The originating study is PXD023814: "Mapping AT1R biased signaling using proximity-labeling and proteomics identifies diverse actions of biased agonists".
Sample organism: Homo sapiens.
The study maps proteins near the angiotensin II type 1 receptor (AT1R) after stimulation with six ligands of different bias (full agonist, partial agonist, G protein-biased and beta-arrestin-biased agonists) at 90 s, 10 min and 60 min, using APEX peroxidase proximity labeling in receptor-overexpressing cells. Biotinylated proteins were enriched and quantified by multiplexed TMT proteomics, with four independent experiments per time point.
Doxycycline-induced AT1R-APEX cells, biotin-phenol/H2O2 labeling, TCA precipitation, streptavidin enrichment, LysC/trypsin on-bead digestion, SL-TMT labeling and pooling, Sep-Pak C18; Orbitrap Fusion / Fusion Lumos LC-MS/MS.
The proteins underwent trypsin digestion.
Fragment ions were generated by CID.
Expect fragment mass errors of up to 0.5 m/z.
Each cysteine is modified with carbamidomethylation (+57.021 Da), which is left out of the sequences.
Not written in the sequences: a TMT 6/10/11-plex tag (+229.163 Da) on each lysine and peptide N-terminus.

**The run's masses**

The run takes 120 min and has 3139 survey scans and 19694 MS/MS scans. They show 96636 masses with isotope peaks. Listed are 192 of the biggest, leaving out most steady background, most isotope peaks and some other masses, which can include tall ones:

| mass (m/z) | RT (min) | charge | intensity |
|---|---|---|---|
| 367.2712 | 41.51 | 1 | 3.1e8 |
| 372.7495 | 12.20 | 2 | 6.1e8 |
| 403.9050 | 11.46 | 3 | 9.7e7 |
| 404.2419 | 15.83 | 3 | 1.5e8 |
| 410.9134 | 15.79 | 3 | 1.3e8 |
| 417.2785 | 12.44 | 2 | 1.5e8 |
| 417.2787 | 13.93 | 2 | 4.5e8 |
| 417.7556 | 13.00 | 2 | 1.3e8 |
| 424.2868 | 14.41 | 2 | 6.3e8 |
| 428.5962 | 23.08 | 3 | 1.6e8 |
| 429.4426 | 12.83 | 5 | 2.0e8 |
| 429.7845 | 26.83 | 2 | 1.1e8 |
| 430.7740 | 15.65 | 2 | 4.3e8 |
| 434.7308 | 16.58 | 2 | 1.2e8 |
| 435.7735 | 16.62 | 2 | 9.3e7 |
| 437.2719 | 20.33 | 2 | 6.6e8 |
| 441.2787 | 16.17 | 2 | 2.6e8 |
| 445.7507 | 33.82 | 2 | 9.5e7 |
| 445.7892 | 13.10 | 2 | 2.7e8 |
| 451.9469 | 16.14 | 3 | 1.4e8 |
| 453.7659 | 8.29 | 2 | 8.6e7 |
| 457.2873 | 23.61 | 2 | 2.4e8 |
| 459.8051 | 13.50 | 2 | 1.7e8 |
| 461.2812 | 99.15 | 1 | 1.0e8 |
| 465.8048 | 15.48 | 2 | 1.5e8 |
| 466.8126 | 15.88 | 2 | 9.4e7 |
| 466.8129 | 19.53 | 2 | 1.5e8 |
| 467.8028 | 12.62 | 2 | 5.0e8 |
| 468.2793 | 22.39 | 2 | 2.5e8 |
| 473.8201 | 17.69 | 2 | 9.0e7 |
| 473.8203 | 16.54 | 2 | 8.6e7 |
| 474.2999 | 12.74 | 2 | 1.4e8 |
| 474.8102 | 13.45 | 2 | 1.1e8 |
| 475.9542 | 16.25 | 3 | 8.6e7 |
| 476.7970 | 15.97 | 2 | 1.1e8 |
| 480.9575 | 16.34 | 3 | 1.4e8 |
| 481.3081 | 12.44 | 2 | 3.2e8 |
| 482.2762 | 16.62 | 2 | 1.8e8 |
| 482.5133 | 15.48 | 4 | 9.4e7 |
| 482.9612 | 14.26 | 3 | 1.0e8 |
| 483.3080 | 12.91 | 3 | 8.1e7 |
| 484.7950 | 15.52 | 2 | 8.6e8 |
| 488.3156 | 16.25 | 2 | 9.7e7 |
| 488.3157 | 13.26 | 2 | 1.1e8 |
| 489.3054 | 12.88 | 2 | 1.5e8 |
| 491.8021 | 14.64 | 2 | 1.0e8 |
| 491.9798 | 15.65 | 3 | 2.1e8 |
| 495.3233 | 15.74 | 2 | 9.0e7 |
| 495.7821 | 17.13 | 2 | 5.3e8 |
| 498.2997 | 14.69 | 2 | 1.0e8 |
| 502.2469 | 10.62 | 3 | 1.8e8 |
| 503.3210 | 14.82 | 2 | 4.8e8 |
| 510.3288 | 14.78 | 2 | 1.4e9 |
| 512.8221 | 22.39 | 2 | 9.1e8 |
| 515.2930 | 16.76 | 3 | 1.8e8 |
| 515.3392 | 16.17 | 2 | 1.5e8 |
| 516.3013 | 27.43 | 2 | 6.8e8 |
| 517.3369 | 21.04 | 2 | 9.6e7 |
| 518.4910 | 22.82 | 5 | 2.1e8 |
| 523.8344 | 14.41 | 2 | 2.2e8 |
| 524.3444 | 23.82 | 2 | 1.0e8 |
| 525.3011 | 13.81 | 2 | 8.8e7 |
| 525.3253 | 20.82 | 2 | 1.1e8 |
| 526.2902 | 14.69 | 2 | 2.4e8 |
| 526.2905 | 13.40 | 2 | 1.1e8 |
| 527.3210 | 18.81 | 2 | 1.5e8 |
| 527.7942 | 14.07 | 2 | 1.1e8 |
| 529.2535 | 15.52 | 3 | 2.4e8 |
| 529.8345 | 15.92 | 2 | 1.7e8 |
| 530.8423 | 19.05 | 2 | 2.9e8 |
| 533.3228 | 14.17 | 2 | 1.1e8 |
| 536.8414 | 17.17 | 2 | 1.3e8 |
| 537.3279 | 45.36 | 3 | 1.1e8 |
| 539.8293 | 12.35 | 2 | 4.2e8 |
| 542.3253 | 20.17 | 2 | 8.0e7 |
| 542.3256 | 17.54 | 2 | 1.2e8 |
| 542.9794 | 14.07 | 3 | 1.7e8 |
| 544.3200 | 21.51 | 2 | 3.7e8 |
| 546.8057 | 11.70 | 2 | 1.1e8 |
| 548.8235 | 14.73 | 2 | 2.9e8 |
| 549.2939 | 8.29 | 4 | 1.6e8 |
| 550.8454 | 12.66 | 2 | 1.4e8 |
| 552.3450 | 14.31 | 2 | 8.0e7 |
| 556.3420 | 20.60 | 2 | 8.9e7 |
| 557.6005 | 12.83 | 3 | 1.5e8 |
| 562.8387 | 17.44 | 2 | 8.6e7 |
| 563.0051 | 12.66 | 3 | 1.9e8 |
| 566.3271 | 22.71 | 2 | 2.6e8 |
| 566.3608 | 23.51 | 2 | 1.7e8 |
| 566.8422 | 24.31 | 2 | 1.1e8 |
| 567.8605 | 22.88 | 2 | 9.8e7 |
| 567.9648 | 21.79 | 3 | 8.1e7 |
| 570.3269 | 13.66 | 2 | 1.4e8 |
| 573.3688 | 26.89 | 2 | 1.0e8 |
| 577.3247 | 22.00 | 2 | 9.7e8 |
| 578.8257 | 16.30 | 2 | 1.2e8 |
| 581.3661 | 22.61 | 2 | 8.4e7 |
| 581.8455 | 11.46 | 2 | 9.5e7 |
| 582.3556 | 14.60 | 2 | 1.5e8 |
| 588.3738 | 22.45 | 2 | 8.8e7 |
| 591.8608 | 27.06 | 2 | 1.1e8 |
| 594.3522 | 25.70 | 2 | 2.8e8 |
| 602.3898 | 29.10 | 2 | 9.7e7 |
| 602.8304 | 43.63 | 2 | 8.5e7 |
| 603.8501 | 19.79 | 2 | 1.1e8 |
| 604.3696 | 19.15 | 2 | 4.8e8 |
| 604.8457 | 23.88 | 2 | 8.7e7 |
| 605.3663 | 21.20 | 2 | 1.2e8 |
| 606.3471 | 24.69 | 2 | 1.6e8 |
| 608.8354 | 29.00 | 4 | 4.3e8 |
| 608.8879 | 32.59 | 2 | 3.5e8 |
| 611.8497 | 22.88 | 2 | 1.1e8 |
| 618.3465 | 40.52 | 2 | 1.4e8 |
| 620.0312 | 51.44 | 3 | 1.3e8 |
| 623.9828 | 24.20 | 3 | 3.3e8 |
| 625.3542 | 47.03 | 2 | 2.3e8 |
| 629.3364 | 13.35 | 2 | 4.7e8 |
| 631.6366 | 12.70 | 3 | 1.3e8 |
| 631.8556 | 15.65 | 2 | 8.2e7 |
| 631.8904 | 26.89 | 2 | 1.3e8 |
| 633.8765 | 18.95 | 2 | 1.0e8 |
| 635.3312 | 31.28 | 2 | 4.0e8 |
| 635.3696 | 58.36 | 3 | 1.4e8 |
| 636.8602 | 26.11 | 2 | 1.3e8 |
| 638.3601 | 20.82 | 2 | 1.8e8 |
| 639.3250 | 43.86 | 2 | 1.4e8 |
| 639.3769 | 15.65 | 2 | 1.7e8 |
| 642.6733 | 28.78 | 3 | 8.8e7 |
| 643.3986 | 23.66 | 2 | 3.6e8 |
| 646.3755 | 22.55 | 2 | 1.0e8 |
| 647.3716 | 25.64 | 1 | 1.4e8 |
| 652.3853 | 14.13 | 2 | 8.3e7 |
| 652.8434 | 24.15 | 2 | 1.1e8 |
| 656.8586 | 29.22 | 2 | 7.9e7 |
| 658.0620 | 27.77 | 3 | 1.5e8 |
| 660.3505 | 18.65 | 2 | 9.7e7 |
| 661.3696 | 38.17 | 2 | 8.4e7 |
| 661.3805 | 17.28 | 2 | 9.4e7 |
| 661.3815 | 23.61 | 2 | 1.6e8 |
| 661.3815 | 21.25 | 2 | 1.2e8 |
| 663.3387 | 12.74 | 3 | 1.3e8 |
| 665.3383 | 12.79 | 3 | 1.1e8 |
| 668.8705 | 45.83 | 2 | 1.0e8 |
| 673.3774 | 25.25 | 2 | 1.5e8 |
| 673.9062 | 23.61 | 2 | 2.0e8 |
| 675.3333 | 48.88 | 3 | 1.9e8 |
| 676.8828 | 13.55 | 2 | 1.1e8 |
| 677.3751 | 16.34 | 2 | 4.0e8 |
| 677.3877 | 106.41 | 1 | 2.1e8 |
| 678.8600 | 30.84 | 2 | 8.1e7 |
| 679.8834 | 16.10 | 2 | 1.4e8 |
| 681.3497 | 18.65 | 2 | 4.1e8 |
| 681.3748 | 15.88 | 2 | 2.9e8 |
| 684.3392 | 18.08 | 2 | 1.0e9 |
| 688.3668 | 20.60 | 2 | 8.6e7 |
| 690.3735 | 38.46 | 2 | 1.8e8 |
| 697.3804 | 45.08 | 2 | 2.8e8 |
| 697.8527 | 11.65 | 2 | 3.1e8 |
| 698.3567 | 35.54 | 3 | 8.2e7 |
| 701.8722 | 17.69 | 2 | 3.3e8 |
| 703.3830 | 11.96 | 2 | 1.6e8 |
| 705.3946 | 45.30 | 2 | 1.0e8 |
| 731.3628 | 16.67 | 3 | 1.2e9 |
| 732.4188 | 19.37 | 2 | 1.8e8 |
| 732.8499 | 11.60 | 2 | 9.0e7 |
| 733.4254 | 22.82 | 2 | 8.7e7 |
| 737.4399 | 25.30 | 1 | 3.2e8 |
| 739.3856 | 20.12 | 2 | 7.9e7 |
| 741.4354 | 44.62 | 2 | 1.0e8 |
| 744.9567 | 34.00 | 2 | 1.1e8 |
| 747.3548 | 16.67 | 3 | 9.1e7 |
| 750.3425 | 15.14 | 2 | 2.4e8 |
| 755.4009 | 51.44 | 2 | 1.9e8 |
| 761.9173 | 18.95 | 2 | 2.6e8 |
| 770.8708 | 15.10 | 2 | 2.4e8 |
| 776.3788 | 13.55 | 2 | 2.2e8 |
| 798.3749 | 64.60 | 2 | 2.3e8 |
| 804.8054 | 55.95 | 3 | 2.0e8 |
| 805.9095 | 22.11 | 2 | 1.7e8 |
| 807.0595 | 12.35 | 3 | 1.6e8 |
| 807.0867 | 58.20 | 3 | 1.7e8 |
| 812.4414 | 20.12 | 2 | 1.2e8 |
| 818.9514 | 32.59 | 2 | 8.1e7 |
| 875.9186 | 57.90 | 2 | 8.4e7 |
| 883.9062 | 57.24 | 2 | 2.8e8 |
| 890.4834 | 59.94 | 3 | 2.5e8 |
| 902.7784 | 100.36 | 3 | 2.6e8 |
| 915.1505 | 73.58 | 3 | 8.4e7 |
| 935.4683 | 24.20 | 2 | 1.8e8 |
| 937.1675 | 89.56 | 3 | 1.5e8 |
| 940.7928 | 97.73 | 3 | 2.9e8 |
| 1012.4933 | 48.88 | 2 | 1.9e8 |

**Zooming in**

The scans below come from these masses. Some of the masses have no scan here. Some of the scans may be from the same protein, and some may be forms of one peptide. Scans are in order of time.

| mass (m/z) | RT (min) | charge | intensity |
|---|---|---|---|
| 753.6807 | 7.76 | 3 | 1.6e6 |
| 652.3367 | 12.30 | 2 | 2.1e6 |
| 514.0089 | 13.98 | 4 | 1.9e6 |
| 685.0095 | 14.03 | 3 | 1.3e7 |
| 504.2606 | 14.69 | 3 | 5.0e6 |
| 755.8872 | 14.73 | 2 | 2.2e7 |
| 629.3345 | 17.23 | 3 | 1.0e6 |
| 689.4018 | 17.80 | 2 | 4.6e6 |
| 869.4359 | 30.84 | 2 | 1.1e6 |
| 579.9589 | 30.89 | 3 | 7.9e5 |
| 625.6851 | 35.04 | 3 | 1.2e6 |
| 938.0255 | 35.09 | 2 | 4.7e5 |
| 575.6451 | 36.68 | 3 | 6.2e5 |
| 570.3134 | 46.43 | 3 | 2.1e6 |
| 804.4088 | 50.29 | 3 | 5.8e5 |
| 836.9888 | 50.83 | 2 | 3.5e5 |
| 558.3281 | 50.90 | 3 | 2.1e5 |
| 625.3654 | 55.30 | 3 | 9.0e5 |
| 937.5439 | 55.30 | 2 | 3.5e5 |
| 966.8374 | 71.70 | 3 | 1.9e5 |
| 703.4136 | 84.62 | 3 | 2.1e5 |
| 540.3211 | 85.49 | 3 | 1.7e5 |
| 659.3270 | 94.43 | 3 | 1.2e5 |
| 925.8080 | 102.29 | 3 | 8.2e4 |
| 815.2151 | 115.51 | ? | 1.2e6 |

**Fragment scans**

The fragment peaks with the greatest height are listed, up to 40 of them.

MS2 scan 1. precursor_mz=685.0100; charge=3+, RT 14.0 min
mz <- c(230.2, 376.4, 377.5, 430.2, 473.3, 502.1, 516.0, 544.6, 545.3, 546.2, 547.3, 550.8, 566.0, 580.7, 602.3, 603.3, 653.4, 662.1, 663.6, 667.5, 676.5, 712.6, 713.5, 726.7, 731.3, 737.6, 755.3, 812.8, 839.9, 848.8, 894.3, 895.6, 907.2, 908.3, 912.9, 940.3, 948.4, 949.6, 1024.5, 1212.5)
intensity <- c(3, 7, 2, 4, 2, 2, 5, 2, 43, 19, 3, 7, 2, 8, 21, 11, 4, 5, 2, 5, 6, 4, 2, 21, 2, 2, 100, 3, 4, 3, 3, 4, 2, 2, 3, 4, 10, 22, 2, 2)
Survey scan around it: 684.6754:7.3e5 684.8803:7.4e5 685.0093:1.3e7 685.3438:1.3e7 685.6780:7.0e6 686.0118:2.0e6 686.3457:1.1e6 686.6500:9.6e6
Match: AEDAREEEYEPEK
Conf.: confident
Source protein: Microtubule-associated protein 1B (MAP1B, P46821)
Peak annotations: {"y1": 376.4, "y3": 602.3, "y5": 894.3, "y11²⁺": 812.8, "b2": 430.2, "b3": 545.3, "b7²⁺": 516.0, "b8²⁺": 580.7, "b9²⁺": 662.1, "b10²⁺": 726.7, "y10²⁺ or b5-NH3": 755.3, "y1 isotope": 377.5, "b3 isotope": 546.2, "y3 isotope": 603.3}

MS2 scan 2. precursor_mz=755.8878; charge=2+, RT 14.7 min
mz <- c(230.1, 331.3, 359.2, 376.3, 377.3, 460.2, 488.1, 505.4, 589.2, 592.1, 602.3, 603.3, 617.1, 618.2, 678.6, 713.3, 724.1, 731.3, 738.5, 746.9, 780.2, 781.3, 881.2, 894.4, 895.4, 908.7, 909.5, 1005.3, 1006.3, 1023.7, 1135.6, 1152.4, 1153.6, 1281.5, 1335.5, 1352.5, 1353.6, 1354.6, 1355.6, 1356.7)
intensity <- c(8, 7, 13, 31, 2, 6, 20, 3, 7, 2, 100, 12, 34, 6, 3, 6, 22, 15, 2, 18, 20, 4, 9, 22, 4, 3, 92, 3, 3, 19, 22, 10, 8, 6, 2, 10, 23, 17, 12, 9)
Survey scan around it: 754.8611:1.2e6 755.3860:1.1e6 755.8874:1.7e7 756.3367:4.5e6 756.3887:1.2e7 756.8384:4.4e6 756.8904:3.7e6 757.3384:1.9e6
Relative to scan 1, this peptide measures about 542.25 Da lighter. Recurring here: scan 1's y1, y3 and y5.
Match: EEEYEPEK
Conf.: confident
Source protein: Microtubule-associated protein 1B (MAP1B, P46821)
Peak annotations: {"y1": 376.3, "y2": 505.4, "y3": 602.3, "y4": 731.3, "y5": 894.4, "y6": 1023.7, "y7": 1152.4, "b1": 359.2, "b2": 488.1, "b3": 617.1, "b4": 780.2, "b5": 909.5, "b7": 1135.6, "y4-H2O": 713.3, "y6-H2O": 1005.3, "a1": 331.3, "a2": 460.2, "a3": 589.2, "p-H2O²⁺": 746.9, "y1 isotope": 377.3, "y3 isotope": 603.3, "b3 isotope": 618.2, "b4 isotope": 781.3, "y5 isotope": 895.4, "y7 isotope": 1153.6}

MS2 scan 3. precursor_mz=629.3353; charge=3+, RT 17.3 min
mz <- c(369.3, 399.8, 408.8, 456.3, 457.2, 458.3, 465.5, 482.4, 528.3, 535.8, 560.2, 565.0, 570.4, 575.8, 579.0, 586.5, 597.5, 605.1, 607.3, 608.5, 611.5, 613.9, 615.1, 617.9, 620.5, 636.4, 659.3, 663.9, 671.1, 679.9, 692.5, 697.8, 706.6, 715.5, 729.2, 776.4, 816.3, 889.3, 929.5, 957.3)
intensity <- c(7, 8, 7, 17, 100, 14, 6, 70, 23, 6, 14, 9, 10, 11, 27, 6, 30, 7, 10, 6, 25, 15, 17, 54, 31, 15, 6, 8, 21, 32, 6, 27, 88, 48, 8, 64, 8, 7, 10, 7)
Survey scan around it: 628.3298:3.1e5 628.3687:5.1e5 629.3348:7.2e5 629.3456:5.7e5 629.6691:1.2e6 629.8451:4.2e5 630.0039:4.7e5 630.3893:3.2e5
Match: TPSTVTLNNNSAPANR
Conf.: fairly confident
Source protein: Kinase D-interacting substrate of 220 kDa (KIDINS220, Q9ULH0)
Peak annotations: {"y4": 457.2, "y5": 528.3, "y7": 729.2, "y9": 957.3, "y10²⁺": 535.8, "y11²⁺": 586.5, "b7": 929.5, "b10²⁺": 636.4, "b11²⁺": 679.9, "b9-H2O²⁺": 570.4, "b11-H2O²⁺": 671.1, "b12-H2O²⁺": 706.6, "b5 or b12²⁺": 715.5, "y4 isotope": 458.3}

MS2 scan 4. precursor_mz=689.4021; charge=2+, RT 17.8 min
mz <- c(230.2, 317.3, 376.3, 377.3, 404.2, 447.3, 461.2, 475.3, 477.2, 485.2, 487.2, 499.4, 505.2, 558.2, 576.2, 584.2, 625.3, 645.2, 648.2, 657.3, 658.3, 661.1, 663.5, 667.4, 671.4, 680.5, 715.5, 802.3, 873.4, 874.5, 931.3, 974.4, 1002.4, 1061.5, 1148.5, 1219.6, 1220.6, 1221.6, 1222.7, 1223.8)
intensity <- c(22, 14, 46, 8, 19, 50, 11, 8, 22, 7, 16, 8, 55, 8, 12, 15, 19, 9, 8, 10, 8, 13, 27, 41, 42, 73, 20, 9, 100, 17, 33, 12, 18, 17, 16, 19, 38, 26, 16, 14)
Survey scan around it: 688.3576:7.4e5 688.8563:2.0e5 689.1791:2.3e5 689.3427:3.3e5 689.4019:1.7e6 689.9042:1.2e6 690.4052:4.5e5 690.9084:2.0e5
Match: SSTPLSEAK
Conf.: confident
Source protein: Microtubule-associated protein 1B (MAP1B, P46821)
Peak annotations: {"y1": 376.3, "y2": 447.3, "y3": 576.2, "y4": 663.5, "y6": 873.4, "y7": 974.4, "y8": 1061.5, "b1": 317.3, "b2": 404.2, "b3": 505.2, "b5": 715.5, "b6": 802.3, "b7": 931.3, "b8": 1002.4, "y3-H2O": 558.2, "y4-H2O": 645.2, "b3-H2O": 487.2, "b4-H2O": 584.2, "a3": 477.2, "p-H2O²⁺": 680.5, "y1 isotope": 377.3, "y6 isotope": 874.5}

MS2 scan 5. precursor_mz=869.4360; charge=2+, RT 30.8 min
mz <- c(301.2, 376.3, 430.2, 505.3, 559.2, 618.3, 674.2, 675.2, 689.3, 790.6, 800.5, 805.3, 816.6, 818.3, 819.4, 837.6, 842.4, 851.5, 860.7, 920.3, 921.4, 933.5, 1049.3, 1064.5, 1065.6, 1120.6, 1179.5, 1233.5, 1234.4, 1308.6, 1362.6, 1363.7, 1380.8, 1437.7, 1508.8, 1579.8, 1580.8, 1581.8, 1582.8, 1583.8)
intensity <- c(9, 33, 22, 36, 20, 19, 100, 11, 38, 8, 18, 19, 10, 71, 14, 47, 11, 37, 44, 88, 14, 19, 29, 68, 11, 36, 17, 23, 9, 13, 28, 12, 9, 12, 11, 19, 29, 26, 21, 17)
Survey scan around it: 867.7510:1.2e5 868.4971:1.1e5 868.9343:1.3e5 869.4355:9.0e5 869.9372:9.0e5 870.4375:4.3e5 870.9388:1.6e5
Match: AEEDMDEAIEK
Conf.: confident
Source protein: Microtubule-associated protein 1B (MAP1B, P46821)
Peak annotations: {"y1": 376.3, "y2": 505.3, "y3": 618.3, "y4": 689.3, "y5": 818.3, "y6": 933.5, "y7": 1064.5, "y8": 1179.5, "y9": 1308.6, "y10": 1437.7, "b1": 301.2, "b2": 430.2, "b3": 559.2, "b4": 674.2, "b5": 805.3, "b6": 920.3, "b7": 1049.3, "b9": 1233.5, "b10": 1362.6, "p-H2O²⁺": 860.7, "b4 isotope": 675.2, "y5 isotope": 819.4, "b6 isotope": 921.4, "y7 isotope": 1065.6, "b9 isotope": 1234.4, "b10 isotope": 1363.7}

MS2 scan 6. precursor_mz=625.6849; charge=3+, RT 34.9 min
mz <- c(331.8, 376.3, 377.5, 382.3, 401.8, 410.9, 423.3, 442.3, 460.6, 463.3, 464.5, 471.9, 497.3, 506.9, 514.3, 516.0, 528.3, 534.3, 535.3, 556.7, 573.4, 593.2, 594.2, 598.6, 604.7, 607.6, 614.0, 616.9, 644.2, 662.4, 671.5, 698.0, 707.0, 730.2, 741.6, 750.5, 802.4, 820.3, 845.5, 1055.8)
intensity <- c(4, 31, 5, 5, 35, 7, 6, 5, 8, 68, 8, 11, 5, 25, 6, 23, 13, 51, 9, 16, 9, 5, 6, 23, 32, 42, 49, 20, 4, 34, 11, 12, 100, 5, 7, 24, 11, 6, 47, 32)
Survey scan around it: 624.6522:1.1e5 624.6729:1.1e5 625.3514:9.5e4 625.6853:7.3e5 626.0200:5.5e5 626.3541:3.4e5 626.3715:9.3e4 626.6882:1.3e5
Match: LVNCEPIGTQASK
Conf.: confident
Source protein: Dystonin (DST, Q03001)
Peak annotations: {"y1": 376.3, "y2": 463.3, "y3": 534.3, "y4": 662.4, "y4²⁺": 331.8, "y5²⁺": 382.3, "y6²⁺": 410.9, "y8²⁺": 516.0, "b2": 442.3, "b5": 845.5, "b5²⁺": 423.3, "b6²⁺": 471.9, "b8²⁺": 556.7, "b9²⁺": 607.6, "b10²⁺": 671.5, "b11²⁺": 707.0, "b12²⁺": 750.5, "y8-H2O²⁺": 506.9, "b9-H2O²⁺": 598.6, "b11-H2O²⁺": 698.0, "b12-H2O²⁺": 741.6, "b7²⁺ or a3": 528.3, "y1 isotope": 377.5, "y2 isotope": 464.5, "y3 isotope": 535.3}

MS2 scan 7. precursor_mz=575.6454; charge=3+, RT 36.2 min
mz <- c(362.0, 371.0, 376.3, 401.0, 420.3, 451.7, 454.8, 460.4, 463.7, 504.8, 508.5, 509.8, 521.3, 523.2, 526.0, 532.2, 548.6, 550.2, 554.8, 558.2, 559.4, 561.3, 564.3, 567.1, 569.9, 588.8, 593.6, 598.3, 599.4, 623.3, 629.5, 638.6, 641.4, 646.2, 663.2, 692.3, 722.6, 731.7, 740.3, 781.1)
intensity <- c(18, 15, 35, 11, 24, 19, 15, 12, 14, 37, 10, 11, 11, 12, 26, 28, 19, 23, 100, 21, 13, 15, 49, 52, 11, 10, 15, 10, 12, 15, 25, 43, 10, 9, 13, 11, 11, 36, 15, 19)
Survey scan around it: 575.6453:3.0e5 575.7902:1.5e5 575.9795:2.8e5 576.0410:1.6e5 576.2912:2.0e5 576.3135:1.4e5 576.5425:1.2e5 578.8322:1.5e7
Match: LPASPETHLDM[Oxidation]LR
Conf.: confident
Source protein: Receptor tyrosine-protein kinase erbB-2 (ERBB2, P04626)
Peak annotations: {"y4": 550.2, "y5": 663.2, "y6²⁺": 401.0, "y9²⁺": 564.3, "b4": 598.3, "b8²⁺ or y4-H2O": 532.2, "p-H2O³⁺": 569.9}

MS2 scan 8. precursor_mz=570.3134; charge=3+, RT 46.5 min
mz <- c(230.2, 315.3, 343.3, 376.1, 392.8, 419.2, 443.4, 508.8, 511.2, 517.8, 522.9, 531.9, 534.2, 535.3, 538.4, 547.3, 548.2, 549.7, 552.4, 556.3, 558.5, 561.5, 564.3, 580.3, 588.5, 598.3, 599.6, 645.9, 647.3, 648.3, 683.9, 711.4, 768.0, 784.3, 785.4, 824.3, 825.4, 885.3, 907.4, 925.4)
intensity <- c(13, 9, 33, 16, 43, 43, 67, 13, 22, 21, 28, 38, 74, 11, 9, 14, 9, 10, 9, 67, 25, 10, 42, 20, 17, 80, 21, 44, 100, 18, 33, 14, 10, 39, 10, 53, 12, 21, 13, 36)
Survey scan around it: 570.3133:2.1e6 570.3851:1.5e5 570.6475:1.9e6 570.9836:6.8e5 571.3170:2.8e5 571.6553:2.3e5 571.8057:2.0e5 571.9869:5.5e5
Compared with scan 7, this peptide measures about 16.00 Da lighter. The peaks in common include that scan's b4. Moved by the same mass, divided by the ion's charge: scan 7's y4 to 534.2, y5 to 647.3, y6²⁺ to 392.8, y9²⁺ to 556.3.
Match: LPASPETHLDMLR
Conf.: confident
Source protein: Receptor tyrosine-protein kinase erbB-2 (ERBB2, P04626)
Peak annotations: {"y3": 419.2, "y4": 534.2, "y5": 647.3, "y6": 784.3, "y6²⁺": 392.8, "y7": 885.3, "y7²⁺": 443.4, "y9²⁺": 556.3, "y10²⁺": 599.6, "y12²⁺": 683.9, "b1": 343.3, "b3": 511.2, "b4": 598.3, "b6": 824.3, "b7": 925.4, "b8²⁺": 531.9, "b9²⁺": 588.5, "b10²⁺": 645.9, "b11²⁺": 711.4, "b12²⁺": 768.0, "y9-H2O²⁺": 547.3, "b4-H2O": 580.3, "b7-H2O": 907.4, "b8-H2O²⁺": 522.9, "p-H2O³⁺": 564.3, "y4 isotope": 535.3, "y5 isotope": 648.3, "y6 isotope": 785.4, "b6 isotope": 825.4}

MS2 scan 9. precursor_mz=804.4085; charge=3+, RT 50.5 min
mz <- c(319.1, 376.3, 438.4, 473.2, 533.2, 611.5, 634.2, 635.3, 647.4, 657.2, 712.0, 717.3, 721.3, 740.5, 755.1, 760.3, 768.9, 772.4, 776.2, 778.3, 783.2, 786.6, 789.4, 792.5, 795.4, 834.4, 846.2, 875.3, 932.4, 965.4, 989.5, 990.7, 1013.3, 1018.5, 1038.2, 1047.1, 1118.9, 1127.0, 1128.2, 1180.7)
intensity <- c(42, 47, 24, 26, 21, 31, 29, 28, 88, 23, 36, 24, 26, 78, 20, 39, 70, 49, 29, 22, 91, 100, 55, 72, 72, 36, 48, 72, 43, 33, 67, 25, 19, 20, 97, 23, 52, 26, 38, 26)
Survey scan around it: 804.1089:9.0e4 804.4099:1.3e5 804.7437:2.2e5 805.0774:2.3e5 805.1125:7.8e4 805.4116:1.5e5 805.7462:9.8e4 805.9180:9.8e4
Match: EYIAQMSQLEGGPGSTTISGR
Conf.: confident
Source protein: Kinase D-interacting substrate of 220 kDa (KIDINS220, Q9ULH0)
Peak annotations: {"y3": 319.1, "y5": 533.2, "y6": 634.2, "y7": 721.3, "y8": 778.3, "y9": 875.3, "y9²⁺": 438.4, "y10": 932.4, "y11": 989.5, "y16²⁺": 789.4, "b5": 834.4, "b6": 965.4, "b10²⁺": 712.0, "b11²⁺": 740.5, "b12²⁺": 768.9, "b14²⁺": 846.2, "b17²⁺": 990.7, "b18²⁺": 1047.1, "b20²⁺": 1118.9, "b18-H2O²⁺": 1038.2}

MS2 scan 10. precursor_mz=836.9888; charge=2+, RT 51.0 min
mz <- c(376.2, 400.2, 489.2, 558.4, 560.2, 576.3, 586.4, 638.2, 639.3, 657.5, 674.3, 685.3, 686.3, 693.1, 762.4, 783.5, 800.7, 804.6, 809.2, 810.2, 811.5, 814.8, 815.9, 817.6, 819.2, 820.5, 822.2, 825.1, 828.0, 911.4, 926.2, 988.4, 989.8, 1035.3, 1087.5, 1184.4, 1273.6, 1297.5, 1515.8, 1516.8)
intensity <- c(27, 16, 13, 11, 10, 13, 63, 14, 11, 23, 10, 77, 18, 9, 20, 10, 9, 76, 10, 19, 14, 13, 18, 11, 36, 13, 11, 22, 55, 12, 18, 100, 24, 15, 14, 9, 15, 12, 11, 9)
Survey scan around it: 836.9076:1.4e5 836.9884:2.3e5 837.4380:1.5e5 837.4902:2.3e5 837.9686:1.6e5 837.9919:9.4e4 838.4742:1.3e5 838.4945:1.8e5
Match: GIWVPEGETVK
Conf.: confident
Source protein: Receptor tyrosine-protein kinase erbB-4 (ERBB4, Q15303)
Peak annotations: {"y1": 376.2, "y3": 576.3, "y5": 762.4, "y7": 988.4, "y8": 1087.5, "y9": 1273.6, "b2": 400.2, "b3": 586.4, "b4": 685.3, "b6": 911.4, "b10": 1297.5, "p-H2O²⁺": 828.0, "b4 isotope": 686.3}

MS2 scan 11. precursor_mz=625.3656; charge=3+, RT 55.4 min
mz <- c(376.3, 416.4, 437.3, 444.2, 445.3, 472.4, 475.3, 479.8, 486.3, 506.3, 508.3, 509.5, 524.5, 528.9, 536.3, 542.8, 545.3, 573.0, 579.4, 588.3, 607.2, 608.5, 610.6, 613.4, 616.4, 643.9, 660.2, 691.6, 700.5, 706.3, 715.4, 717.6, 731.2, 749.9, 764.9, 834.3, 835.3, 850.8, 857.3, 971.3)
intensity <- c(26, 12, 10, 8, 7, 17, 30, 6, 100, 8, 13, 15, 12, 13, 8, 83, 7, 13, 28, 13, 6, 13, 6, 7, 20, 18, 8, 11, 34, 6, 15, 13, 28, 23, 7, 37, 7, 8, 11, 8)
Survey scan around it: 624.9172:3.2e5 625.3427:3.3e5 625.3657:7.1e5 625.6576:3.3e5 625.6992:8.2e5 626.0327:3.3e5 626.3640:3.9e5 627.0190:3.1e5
Match: MIAAEQGNLEIVK
Conf.: confident
Source protein: Kinase D-interacting substrate of 220 kDa (KIDINS220, Q9ULH0)
Peak annotations: {"y1": 376.3, "y2": 475.3, "y3": 588.3, "y4": 717.6, "b3": 545.3, "b4": 616.4, "b6²⁺": 437.3, "b9²⁺": 579.4, "b10²⁺": 643.9, "b11²⁺": 700.5, "b12²⁺": 749.9, "b11-H2O²⁺": 691.6}

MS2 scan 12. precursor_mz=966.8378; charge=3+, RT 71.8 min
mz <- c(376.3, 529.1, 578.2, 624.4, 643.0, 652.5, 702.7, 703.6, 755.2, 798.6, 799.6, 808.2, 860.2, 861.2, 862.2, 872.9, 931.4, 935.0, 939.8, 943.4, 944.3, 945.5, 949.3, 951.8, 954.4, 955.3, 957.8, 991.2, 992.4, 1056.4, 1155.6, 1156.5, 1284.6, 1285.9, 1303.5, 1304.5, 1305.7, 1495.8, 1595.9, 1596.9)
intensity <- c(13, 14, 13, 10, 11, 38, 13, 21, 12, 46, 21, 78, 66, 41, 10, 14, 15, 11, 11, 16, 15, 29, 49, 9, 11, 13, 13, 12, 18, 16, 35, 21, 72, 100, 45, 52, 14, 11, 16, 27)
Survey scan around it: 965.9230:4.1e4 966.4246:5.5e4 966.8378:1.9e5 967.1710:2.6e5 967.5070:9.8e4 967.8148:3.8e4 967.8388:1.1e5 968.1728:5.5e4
Match: LLQETELVEPLTPSGAMPNQAQM[Oxidation]R
Conf.: fairly confident
Source protein: Receptor tyrosine-protein kinase erbB-2 (ERBB2, P04626)
Peak annotations: {"y7": 860.2, "y8": 991.2, "y12": 1303.5, "y12²⁺": 652.5, "y13²⁺": 702.7, "y15²⁺": 808.2, "b6": 943.4, "b7": 1056.4, "b8": 1155.6, "b9": 1284.6, "b12": 1595.9, "b12²⁺": 798.6, "b16²⁺": 954.4, "b16-H2O²⁺": 945.5, "y7 isotope": 861.2, "b8 isotope": 1156.5}

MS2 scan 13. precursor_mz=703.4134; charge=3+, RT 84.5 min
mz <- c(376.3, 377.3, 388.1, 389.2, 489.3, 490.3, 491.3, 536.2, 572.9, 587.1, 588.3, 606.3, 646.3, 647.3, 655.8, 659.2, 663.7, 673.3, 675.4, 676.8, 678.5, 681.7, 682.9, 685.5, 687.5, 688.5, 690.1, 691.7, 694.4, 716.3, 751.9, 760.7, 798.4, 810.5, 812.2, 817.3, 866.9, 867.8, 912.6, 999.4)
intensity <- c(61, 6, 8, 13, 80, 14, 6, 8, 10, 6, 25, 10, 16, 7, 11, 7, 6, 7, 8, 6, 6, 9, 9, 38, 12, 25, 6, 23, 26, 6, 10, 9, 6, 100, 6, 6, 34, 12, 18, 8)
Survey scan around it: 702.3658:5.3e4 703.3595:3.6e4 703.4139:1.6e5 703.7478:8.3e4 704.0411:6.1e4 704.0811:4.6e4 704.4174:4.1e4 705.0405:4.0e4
Match: VEVELLSYETQVLK
Conf.: confident
Source protein: Dystonin (DST, Q03001)
Peak annotations: {"y1": 376.3, "y2": 489.3, "y3": 588.3, "y4": 716.3, "y9²⁺": 655.8, "b6": 912.6, "b7": 999.4, "b11²⁺": 760.7, "b12²⁺": 810.5, "b13²⁺": 866.9, "b8-H2O²⁺": 572.9, "b11-H2O²⁺": 751.9, "b9²⁺ or y9-H2O²⁺": 646.3, "y1 isotope": 377.3, "y2 isotope": 490.3}

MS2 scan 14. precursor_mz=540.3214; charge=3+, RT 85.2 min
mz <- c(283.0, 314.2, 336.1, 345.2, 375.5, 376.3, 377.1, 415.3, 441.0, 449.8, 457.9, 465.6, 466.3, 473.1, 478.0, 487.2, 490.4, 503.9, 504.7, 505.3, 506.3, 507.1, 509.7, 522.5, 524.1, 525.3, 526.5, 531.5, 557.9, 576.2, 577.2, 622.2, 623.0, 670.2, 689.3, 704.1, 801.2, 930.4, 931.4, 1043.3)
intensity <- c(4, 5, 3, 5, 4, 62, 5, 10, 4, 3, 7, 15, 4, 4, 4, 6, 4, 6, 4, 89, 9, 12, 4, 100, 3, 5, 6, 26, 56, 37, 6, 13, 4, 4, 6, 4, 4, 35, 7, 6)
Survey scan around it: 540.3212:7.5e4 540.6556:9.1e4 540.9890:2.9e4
Match: LLDVMELAEK
Conf.: confident
Source protein: Dystonin (DST, Q03001)
Peak annotations: {"y1": 376.3, "y2": 505.3, "y3": 576.2, "y4": 689.3, "y4²⁺": 345.2, "b4": 670.2, "b6": 930.4, "b6²⁺": 465.6, "b7": 1043.3, "b7²⁺": 522.5, "b8²⁺": 557.9, "b9²⁺": 622.2, "y2-H2O": 487.2, "y1 isotope": 377.1, "y2 isotope": 506.3, "y3 isotope": 577.2}

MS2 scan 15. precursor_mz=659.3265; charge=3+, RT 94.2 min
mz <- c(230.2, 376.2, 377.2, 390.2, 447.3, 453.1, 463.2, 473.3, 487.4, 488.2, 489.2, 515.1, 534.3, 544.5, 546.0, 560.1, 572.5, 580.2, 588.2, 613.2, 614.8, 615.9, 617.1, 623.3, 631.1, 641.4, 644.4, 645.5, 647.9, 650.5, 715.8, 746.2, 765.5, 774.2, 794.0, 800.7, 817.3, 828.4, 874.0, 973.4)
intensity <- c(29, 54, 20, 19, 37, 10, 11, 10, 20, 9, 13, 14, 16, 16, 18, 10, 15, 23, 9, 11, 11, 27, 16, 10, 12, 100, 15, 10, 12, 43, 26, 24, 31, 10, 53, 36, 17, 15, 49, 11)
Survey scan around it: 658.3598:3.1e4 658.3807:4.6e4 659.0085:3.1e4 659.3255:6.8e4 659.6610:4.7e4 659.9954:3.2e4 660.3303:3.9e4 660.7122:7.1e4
Match: ALLESMVDAAENLCPN
Conf.: fairly confident
Source protein: F-actin-uncapping protein LRRC16A (CARMIL1, Q5VZK9)
Peak annotations: {"y2": 230.2, "y3": 390.2, "y5": 617.1, "y6": 746.2, "y7": 817.3, "b7": 973.4, "b9²⁺": 580.2, "b10²⁺": 615.9, "b13²⁺": 794.0, "b14²⁺": 874.0}

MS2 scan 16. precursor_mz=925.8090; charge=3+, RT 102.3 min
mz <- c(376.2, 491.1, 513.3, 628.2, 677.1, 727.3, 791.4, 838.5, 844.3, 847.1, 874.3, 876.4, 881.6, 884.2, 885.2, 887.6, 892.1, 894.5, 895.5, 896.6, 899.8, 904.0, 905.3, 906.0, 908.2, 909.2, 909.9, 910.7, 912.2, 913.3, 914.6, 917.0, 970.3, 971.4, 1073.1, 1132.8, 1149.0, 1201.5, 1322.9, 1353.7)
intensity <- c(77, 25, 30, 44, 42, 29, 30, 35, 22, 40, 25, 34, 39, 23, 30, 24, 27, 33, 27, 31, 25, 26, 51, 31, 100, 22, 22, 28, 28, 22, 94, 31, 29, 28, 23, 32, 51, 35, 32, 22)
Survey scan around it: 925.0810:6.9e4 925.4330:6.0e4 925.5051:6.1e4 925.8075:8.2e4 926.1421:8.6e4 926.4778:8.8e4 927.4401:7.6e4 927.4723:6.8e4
Match: IFGEDEVELMNWLNEVHDK
Conf.: fairly confident
Source protein: Dystonin (DST, Q03001)
Peak annotations: {"y1": 376.2, "y2": 491.1, "y3": 628.2, "y4": 727.3, "y6": 970.3, "b5": 791.4, "b12²⁺": 847.1, "b13²⁺": 904.0, "b13-H2O²⁺": 894.5}

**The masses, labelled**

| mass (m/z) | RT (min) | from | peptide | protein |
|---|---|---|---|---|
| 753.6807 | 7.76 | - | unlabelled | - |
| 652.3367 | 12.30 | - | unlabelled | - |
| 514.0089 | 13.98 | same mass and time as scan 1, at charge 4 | AEDAREEEYEPEK | MAP1B |
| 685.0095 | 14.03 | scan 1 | AEDAREEEYEPEK | MAP1B |
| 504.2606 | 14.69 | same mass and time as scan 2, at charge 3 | EEEYEPEK | MAP1B |
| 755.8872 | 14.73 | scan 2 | EEEYEPEK | MAP1B |
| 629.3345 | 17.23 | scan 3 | TPSTVTLNNNSAPANR | KIDINS220 |
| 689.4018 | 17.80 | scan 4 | SSTPLSEAK | MAP1B |
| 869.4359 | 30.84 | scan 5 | AEEDMDEAIEK | MAP1B |
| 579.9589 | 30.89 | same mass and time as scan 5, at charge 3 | AEEDMDEAIEK | MAP1B |
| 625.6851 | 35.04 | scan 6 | LVNCEPIGTQASK | DST |
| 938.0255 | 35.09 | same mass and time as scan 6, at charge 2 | LVNCEPIGTQASK | DST |
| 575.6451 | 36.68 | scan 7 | LPASPETHLDM[Oxidation]LR | ERBB2 |
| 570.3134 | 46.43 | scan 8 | LPASPETHLDMLR | ERBB2 |
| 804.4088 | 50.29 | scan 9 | EYIAQMSQLEGGPGSTTISGR | KIDINS220 |
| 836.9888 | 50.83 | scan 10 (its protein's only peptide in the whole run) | GIWVPEGETVK | ERBB4 (rests on one peptide) |
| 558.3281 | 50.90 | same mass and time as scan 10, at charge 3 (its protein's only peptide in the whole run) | GIWVPEGETVK | ERBB4 (rests on one peptide) |
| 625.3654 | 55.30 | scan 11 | MIAAEQGNLEIVK | KIDINS220 |
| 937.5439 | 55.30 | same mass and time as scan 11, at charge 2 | MIAAEQGNLEIVK | KIDINS220 |
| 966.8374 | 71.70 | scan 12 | LLQETELVEPLTPSGAMPNQAQM[Oxidation]R | ERBB2 |
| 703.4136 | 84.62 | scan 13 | VEVELLSYETQVLK | DST |
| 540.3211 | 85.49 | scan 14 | LLDVMELAEK | DST |
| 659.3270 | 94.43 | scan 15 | ALLESMVDAAENLCPN | CARMIL1 |
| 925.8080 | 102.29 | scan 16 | IFGEDEVELMNWLNEVHDK | DST |
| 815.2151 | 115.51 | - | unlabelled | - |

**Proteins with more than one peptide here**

- Scans 1, 2, 4 and 5: 4 peptides of Microtubule-associated protein 1B (MAP1B, P46821). These scans cover residues 742-750, 1000-1010 and 1026-1038 of its 2468 residues.
- Scans 3, 9 and 11: 3 peptides of Kinase D-interacting substrate of 220 kDa (KIDINS220, Q9ULH0). These scans cover residues 43-55, 1389-1409 and 1679-1694 of its 1771 residues.
- Scans 6, 13, 14 and 16: 4 peptides of Dystonin (DST, Q03001). These scans cover residues 5524-5536, 5614-5632, 5738-5751 and 6153-6162 of its 7570 residues.
- Scans 7, 8 and 12: 2 peptides of Receptor tyrosine-protein kinase erbB-2 (ERBB2, P04626). These scans cover residues 35-47 and 690-713 of its 1255 residues.